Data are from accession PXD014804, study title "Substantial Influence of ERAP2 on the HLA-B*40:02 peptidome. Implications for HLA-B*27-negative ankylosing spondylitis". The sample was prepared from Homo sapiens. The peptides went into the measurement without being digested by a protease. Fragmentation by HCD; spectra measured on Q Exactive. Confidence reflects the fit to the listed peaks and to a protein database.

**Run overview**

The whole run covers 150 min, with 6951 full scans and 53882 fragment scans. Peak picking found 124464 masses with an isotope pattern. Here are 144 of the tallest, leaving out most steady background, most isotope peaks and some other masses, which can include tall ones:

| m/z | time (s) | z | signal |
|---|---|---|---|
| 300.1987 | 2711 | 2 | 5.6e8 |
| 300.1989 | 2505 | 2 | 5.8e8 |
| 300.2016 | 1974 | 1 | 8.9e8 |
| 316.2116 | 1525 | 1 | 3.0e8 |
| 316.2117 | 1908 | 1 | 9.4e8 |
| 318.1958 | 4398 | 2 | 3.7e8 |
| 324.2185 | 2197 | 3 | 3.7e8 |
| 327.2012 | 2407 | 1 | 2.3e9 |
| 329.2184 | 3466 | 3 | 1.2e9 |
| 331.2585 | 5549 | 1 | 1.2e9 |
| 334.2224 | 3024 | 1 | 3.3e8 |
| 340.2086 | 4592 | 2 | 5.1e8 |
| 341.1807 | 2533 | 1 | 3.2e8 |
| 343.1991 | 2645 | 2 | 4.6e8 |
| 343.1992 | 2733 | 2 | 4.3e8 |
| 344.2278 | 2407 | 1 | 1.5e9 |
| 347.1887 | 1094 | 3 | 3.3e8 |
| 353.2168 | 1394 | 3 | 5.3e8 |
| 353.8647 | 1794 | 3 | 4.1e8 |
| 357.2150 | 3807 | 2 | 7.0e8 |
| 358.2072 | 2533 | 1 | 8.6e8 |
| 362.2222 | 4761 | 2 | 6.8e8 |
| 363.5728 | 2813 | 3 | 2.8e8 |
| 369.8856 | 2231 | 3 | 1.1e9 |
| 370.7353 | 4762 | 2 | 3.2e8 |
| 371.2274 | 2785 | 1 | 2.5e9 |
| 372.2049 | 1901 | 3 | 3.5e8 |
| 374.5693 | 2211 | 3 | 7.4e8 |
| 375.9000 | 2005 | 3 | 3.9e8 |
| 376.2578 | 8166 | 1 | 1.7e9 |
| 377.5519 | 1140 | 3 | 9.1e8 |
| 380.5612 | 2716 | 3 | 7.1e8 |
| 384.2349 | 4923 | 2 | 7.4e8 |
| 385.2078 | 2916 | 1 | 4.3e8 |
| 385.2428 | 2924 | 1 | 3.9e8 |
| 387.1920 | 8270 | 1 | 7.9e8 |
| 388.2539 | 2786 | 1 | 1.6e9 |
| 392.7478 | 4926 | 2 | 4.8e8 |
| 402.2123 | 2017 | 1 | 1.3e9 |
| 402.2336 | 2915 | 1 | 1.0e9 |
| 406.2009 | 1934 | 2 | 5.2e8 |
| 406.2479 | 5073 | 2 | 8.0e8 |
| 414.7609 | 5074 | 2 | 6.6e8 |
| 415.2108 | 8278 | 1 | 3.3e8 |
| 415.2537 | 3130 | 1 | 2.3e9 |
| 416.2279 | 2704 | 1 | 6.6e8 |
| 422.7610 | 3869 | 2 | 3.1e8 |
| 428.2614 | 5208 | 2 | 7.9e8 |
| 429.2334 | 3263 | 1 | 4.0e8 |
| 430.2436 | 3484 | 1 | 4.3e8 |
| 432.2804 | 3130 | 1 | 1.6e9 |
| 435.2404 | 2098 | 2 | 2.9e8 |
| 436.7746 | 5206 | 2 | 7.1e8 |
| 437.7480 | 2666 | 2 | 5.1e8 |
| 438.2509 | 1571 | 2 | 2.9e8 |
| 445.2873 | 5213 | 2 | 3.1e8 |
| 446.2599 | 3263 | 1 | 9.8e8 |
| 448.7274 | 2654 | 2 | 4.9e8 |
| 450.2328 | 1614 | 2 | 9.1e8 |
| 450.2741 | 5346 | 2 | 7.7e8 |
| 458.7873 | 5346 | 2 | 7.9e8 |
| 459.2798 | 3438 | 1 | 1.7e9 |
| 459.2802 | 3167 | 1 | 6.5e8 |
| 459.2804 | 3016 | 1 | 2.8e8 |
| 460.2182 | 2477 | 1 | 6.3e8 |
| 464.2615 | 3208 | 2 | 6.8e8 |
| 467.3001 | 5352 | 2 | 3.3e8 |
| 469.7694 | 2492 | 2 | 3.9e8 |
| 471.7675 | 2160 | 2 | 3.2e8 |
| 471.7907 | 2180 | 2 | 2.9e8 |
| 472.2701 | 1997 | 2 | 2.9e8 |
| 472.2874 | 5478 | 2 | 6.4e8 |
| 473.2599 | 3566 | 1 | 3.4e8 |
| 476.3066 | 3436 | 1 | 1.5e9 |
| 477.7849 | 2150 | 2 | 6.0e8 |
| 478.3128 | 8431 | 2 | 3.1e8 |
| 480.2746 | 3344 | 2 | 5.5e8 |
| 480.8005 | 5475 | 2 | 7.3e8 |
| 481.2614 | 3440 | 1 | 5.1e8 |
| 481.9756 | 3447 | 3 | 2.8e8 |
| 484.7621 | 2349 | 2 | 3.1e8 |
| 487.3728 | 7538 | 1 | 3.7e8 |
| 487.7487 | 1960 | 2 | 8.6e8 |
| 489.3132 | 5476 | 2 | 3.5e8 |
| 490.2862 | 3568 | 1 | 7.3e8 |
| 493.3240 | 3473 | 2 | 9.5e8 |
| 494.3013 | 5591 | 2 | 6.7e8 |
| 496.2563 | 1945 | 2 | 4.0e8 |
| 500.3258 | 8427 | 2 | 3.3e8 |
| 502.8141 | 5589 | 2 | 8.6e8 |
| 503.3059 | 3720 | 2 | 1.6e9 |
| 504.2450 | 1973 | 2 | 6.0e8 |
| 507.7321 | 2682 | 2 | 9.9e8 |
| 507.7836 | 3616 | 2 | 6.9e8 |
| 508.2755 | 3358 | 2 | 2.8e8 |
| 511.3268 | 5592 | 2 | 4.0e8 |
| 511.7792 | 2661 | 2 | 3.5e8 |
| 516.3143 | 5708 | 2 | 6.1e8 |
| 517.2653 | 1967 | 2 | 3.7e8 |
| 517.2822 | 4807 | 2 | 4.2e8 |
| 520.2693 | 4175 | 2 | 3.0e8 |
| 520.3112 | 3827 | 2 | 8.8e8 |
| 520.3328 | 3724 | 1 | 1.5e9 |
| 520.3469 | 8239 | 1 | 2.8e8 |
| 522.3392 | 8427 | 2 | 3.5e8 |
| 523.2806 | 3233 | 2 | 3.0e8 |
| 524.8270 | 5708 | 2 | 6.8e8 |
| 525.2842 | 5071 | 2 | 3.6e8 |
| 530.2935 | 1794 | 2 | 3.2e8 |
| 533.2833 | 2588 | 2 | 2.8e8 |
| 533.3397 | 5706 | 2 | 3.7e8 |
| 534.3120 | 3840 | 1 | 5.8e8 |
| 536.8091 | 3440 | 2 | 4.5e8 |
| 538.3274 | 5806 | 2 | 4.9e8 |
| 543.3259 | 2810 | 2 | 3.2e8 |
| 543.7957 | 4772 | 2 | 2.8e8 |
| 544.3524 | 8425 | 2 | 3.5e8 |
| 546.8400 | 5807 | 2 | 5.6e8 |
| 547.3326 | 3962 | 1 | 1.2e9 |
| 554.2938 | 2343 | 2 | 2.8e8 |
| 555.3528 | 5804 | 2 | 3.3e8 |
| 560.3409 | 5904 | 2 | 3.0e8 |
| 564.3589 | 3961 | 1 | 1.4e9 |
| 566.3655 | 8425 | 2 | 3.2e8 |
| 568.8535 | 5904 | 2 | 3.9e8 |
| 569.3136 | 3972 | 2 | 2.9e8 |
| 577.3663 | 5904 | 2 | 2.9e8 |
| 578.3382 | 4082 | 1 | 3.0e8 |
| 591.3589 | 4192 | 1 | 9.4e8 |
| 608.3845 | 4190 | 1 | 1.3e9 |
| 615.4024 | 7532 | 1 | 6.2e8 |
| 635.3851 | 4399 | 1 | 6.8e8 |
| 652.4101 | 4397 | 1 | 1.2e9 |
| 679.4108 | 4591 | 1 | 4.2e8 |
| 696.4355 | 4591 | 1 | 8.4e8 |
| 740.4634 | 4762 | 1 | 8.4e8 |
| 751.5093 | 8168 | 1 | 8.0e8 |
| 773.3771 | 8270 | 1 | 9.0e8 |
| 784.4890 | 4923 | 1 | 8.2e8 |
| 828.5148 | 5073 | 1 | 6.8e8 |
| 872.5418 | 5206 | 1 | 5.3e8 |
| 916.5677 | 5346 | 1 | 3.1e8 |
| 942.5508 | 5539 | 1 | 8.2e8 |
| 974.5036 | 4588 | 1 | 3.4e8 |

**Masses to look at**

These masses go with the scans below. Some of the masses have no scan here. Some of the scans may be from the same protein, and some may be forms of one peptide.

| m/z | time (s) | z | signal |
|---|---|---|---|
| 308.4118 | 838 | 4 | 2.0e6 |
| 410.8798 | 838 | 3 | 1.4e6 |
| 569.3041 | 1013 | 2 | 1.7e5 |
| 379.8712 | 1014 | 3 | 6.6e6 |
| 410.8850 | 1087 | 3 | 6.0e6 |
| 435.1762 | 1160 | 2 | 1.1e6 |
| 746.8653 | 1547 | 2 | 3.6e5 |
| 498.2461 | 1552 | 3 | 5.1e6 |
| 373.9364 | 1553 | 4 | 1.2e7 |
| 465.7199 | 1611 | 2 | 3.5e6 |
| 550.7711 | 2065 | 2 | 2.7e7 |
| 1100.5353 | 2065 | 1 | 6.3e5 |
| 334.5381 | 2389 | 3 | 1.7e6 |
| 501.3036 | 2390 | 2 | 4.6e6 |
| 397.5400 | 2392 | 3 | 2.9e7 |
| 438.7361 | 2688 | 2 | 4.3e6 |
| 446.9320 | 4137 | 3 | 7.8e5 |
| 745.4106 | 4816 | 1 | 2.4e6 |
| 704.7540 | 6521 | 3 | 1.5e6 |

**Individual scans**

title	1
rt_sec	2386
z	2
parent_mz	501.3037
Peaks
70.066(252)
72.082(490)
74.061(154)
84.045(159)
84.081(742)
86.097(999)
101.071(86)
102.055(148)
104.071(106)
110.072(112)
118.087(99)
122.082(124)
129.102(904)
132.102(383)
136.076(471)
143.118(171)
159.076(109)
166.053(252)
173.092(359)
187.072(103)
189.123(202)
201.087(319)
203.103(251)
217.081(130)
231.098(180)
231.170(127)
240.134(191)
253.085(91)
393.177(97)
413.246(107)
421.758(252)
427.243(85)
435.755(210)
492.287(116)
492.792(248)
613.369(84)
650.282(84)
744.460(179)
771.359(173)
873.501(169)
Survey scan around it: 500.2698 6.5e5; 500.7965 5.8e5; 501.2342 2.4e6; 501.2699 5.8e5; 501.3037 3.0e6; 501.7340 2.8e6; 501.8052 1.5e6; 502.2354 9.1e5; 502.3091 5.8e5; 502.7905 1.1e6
Candidates, best first:
  KESGKLQVL | 98%
Protein: DNA repair and recombination protein RAD54B (RAD54B, Q9Y620)
Assigned peaks: [(72.08, "Imm-V"), (84.05, "Imm-E-H2O"), (84.08, "Imm-K-NH3"), (86.10, "Imm-L/I"), (101.07, "Imm-Q"), (102.06, "Imm-E"), (132.10, "y1"), (231.17, "y2"), (240.13, "b2-H2O"), (427.24, "b8-NH3++"), (435.76, "b8++"), (492.79, "prec-NH3++"), (744.46, "y7"), (873.50, "y8")]

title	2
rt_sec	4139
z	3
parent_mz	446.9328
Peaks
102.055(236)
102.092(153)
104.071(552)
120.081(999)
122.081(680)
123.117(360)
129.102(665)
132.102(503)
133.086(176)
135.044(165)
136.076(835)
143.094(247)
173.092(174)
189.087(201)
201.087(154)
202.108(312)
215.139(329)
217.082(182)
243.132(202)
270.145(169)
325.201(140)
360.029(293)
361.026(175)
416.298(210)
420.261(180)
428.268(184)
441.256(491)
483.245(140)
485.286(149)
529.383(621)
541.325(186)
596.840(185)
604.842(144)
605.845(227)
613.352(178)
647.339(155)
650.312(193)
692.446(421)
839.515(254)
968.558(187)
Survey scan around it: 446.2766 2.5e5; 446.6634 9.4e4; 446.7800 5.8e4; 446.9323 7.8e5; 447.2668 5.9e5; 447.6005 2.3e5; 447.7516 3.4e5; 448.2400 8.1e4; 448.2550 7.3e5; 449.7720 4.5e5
Candidates, best first:
  KELEFYLRKI | 99%
Protein: Small ribosomal subunit protein eS8 (RPS8, P62241)
Assigned peaks: [(102.06, "Imm-E"), (120.08, "Imm-F"), (132.10, "y1"), (136.08, "Imm-Y"), (215.14, "int EL-CO"), (243.13, "int EL"), (416.30, "y3"), (420.26, "y6++"), (441.26, "prec-NH3+++"), (483.25, "b4-NH3"), (529.38, "y4"), (541.33, "y8++"), (596.84, "y9-H2O++"), (605.85, "y9++"), (647.34, "b5"), (692.45, "y5"), (839.52, "y6"), (968.56, "y7")]

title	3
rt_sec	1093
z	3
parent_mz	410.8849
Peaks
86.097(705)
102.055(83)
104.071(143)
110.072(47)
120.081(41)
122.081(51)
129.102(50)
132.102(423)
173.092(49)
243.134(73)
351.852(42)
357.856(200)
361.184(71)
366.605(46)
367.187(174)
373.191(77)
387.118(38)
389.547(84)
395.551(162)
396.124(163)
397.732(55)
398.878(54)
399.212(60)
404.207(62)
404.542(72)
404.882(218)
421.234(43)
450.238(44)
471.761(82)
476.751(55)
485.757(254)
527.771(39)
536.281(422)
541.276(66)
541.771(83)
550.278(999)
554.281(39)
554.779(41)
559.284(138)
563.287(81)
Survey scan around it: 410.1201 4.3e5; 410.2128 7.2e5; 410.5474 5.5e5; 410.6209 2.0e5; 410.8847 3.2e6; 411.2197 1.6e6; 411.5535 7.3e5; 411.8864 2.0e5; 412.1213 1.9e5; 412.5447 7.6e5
Candidates, best first:
  AERAKREEEL | 75%
  another sequence or form | 25%
Protein: Eukaryotic translation initiation factor 3 subunit A (EIF3A, Q14152), if the peptide is right
Assigned peaks: [(86.10, "Imm-L/I"), (102.06, "Imm-E"), (132.10, "y1"), (173.09, "a2"), (243.13, "y2-H2O"), (404.88, "prec-H2O+++"), (421.23, "b7++"), (476.75, "b8-H2O++"), (485.76, "b8++"), (541.28, "b9-H2O++"), (541.77, "b9-NH3++"), (550.28, "b9++")]

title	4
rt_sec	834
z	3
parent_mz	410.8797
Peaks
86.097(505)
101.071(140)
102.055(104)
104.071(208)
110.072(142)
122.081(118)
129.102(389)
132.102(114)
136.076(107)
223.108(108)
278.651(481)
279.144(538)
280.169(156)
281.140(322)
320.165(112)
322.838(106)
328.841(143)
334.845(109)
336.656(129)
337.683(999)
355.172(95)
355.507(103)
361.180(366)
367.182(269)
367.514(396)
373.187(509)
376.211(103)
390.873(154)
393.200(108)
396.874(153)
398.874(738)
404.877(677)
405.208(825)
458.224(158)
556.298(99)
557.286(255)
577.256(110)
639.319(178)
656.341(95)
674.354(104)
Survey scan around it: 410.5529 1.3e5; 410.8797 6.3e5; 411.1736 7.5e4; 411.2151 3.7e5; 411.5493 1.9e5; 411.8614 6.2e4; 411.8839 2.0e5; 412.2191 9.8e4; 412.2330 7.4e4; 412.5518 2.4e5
Candidates, best first:
  RERDDRRDL | 90%
Protein: Eukaryotic translation initiation factor 3 subunit A (EIF3A, Q14152)
Assigned peaks: [(86.10, "Imm-L/I"), (102.06, "Imm-E"), (132.10, "y1"), (279.14, "b4++"), (280.17, "y4++"), (336.66, "b5++"), (337.68, "y5++"), (404.88, "prec-H2O+++"), (405.21, "prec-NH3+++"), (656.34, "y5-H2O"), (674.35, "y5")]

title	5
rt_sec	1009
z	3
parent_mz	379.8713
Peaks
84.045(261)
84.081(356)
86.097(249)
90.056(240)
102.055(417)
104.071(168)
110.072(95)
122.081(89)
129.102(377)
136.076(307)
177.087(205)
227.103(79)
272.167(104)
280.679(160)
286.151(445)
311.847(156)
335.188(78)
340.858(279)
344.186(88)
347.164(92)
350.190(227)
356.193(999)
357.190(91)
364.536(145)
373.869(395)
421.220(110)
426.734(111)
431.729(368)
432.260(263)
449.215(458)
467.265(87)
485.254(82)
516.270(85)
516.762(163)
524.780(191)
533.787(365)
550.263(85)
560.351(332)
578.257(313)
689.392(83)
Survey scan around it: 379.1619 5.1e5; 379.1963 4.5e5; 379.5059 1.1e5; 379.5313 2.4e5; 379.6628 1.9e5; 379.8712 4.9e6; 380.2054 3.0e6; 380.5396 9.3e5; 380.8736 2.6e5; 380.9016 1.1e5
Candidates, best first:
  REYEKRVSA | 99%
Protein: Ubiquitin-conjugating enzyme E2 A (UBE2A, P49459) (or a close relative)
Assigned peaks: [(84.05, "Imm-E-H2O"), (84.08, "Imm-K-NH3"), (90.06, "y1"), (102.06, "Imm-E"), (136.08, "Imm-Y"), (177.09, "y2"), (272.17, "y5-NH3++"), (280.68, "y5++"), (286.15, "b2"), (373.87, "prec-H2O+++"), (421.22, "a3"), (426.73, "y7++"), (431.73, "b6++"), (432.26, "y4"), (449.22, "b3"), (516.27, "b8-NH3++"), (524.78, "b8++"), (550.26, "a4"), (560.35, "y5"), (578.26, "b4"), (689.39, "y6")]

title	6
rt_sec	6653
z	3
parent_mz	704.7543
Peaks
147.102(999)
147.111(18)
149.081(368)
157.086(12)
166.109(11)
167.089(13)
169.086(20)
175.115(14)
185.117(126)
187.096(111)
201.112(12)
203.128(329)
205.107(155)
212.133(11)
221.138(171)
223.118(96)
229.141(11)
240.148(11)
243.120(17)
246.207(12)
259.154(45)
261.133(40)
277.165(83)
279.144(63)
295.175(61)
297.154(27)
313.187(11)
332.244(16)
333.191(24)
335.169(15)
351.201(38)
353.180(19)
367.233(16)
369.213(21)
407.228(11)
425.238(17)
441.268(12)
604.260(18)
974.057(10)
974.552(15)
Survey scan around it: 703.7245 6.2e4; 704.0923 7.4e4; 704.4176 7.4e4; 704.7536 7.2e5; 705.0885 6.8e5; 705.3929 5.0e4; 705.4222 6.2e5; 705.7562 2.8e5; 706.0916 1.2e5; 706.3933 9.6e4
Candidates, best first: unidentified

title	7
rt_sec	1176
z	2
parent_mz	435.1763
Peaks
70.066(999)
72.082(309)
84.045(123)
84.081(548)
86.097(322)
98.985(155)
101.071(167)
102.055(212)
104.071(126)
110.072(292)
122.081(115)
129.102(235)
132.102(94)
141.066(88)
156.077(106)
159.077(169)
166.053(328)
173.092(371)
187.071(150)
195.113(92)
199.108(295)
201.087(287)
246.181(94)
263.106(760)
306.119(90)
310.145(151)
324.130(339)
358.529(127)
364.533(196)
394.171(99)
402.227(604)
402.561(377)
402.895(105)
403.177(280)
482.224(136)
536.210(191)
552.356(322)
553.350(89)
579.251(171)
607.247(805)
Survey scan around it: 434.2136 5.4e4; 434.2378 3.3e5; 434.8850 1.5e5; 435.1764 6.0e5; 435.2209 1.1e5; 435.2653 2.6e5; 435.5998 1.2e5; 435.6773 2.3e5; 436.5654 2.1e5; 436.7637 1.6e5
Candidates, best first:
  ADHPDAPM(ox) | 99%
Protein: Mortality factor 4-like protein 1 (MORF4L1, Q9UBU8)
Assigned peaks: [(70.07, "Imm-P"), (102.06, "y1-CH4SO"), (110.07, "Imm-H"), (159.08, "a2"), (166.05, "y1"), (187.07, "b2"), (199.11, "y2-CH4SO"), (263.11, "y2"), (306.12, "b3-H2O"), (324.13, "b3"), (403.18, "prec-CH4SO++"), (482.22, "y5-CH4SO"), (536.21, "b5"), (579.25, "a6"), (607.25, "b6")]

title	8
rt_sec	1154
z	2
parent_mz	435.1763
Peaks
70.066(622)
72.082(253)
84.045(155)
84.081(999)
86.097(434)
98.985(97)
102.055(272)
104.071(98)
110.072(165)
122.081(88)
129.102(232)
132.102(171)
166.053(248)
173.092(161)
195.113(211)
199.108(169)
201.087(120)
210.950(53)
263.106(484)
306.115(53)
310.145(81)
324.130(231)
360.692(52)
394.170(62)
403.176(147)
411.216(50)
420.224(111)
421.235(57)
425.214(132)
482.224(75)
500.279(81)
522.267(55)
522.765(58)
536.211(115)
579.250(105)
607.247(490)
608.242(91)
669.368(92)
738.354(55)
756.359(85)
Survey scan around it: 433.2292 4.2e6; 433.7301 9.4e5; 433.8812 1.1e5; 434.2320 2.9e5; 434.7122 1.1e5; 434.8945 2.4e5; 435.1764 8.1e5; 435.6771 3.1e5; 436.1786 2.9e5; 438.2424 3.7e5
Same precursor as scan 7 and at about the same time. Recurring here: scan 7's b3, b5, b6, y1 and y2.
Candidates, best first:
  ADHPDAPM(ox) | 99%
Protein: Mortality factor 4-like protein 1 (MORF4L1, Q9UBU8)
Assigned peaks: [(70.07, "Imm-P"), (102.06, "y1-CH4SO"), (110.07, "Imm-H"), (166.05, "y1"), (199.11, "y2-CH4SO"), (263.11, "y2"), (324.13, "b3"), (403.18, "b4-H2O"), (482.22, "y5-CH4SO"), (536.21, "b5"), (579.25, "a6"), (607.25, "b6")]

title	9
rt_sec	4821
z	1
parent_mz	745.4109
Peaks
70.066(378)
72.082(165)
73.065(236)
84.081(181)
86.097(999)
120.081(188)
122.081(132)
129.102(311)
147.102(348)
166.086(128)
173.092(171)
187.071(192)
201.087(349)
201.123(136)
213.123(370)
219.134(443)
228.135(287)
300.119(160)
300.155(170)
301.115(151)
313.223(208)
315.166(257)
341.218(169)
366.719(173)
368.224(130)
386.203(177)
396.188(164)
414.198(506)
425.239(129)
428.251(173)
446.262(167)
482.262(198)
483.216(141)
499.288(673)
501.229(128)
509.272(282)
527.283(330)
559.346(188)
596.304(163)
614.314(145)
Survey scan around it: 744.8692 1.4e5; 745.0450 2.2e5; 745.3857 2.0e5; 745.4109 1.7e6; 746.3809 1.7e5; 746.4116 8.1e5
Candidates, best first:
  GEIGGLSL | 55%
  ADLNLSL | 25%
  DALNISI | 15%
The fragments do not clearly separate these candidates.
Protein: Scavenger receptor class F member 2 (SCARF2, Q96GP6), if the peptide is right
Assigned peaks, assuming the first: [(86.10, "Imm-L/I"), (187.07, "b2"), (201.12, "y2-H2O"), (219.13, "y2"), (228.14, "int IGG"), (300.16, "b3"), (315.17, "int GGLS"), (341.22, "int IGGL"), (386.20, "a5"), (396.19, "b5-H2O"), (414.20, "b5"), (428.25, "y5-H2O"), (446.26, "y5"), (499.29, "a6"), (509.27, "b6-H2O"), (527.28, "b6"), (559.35, "y6"), (596.30, "b7-H2O"), (614.31, "b7")]

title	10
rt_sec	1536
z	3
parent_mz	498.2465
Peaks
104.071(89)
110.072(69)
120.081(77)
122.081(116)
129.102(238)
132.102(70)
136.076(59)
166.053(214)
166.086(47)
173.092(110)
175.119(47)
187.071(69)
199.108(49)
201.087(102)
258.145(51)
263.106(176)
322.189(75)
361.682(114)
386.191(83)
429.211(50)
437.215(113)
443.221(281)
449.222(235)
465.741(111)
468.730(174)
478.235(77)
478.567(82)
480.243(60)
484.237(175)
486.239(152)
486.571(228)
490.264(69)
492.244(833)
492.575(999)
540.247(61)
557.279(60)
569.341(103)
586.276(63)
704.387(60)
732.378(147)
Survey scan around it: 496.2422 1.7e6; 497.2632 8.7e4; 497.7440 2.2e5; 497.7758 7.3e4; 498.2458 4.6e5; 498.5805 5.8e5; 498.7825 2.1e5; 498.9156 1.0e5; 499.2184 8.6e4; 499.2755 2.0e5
Candidates, best first:
  RERDVDREDRF | 99%
Protein: Eukaryotic translation initiation factor 3 subunit A (EIF3A, Q14152)
Assigned peaks: [(120.08, "Imm-F"), (166.09, "y1"), (322.19, "y2"), (361.68, "y5++"), (386.19, "b6++"), (437.22, "y3"), (468.73, "y7++"), (492.24, "prec-H2O+++"), (492.58, "prec-NH3+++"), (540.25, "b4-NH3"), (557.28, "b4"), (586.28, "b9++")]

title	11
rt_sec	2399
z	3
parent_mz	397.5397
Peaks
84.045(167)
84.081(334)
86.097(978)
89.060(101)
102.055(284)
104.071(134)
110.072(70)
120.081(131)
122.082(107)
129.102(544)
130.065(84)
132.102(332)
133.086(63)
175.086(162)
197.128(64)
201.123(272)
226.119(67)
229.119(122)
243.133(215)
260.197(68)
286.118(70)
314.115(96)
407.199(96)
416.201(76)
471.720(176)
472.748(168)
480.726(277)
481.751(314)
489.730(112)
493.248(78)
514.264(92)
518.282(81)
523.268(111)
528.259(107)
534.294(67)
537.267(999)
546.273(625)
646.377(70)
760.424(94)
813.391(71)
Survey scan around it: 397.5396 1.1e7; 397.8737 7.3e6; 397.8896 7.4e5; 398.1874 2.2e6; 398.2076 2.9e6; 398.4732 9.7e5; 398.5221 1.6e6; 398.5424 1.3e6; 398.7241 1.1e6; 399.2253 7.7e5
Candidates, best first:
  TTNNKNEKEL | 80%
  another sequence or form | 20%
Assigned peaks: [(84.05, "Imm-E-H2O"), (84.08, "Imm-K-NH3"), (86.10, "Imm-L/I"), (102.06, "Imm-E"), (132.10, "y1"), (243.13, "y2-H2O"), (518.28, "y4"), (760.42, "y6")]

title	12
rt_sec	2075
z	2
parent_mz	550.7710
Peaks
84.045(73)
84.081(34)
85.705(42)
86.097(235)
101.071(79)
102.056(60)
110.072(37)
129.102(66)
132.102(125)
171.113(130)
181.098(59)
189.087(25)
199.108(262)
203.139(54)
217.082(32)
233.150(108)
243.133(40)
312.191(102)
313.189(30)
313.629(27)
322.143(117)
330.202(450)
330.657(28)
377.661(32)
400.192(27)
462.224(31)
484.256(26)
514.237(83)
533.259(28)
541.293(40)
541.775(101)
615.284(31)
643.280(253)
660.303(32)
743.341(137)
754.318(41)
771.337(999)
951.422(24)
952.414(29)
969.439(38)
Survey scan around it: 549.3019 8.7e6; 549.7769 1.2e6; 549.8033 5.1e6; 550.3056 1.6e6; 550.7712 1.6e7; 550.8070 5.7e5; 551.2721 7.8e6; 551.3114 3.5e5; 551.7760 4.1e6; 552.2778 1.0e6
Candidates, best first:
  RENNEQPTL | 99%
Protein: RNA-binding protein 27 (RBM27, Q9P2N5)
Assigned peaks: [(84.05, "Imm-E-H2O"), (86.10, "Imm-L/I"), (101.07, "Imm-Q"), (102.06, "Imm-E"), (132.10, "y1"), (171.11, "int PT-CO"), (181.10, "int PT-H2O"), (199.11, "int PT"), (233.15, "y2"), (312.19, "y3-H2O"), (313.63, "b5-NH3++"), (322.14, "b5++"), (330.20, "y3"), (377.66, "b6-NH3++"), (400.19, "b3"), (514.24, "b4"), (615.28, "a5"), (643.28, "b5"), (743.34, "a6"), (754.32, "b6-NH3"), (771.34, "b6"), (951.42, "b8-H2O"), (952.41, "b8-NH3"), (969.44, "b8")]

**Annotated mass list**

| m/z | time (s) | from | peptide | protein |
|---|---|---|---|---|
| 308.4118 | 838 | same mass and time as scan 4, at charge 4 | RERDDRRDL | EIF3A |
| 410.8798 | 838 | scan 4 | RERDDRRDL | EIF3A |
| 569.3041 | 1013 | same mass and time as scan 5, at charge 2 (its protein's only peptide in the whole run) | REYEKRVSA | UBE2A (or a close relative) (rests on one peptide) |
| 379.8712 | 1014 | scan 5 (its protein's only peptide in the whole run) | REYEKRVSA | UBE2A (or a close relative) (rests on one peptide) |
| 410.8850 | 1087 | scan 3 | AERAKREEEL (uncertain) | EIF3A, if the peptide is right |
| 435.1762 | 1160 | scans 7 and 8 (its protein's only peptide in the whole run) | ADHPDAPM(ox) | MORF4L1 (rests on one peptide) |
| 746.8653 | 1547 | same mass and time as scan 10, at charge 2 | RERDVDREDRF | EIF3A |
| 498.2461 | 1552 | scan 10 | RERDVDREDRF | EIF3A |
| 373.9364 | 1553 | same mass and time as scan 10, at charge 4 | RERDVDREDRF | EIF3A |
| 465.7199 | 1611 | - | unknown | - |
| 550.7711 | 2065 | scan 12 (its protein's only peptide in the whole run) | RENNEQPTL | RBM27 (rests on one peptide) |
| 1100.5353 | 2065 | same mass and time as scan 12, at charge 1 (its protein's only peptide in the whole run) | RENNEQPTL | RBM27 (rests on one peptide) |
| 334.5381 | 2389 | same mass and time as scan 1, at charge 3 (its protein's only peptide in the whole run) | KESGKLQVL | RAD54B (rests on one peptide) |
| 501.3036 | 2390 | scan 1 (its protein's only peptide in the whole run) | KESGKLQVL | RAD54B (rests on one peptide) |
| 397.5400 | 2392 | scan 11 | TTNNKNEKEL (uncertain) | - |
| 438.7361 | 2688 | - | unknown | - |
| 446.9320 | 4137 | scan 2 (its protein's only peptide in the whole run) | KELEFYLRKI | RPS8 (rests on one peptide) |
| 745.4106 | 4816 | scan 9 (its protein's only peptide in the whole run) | GEIGGLSL (uncertain) | SCARF2, if the peptide is right (rests on one peptide) |
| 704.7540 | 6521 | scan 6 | unknown | - |

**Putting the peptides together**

- Scans 4 and 10: 2 peptides of Eukaryotic translation initiation factor 3 subunit A (EIF3A, Q14152). These scans cover residues 1229-1239 and 1275-1283 of its 1382 residues. Scan 3 may belong here too.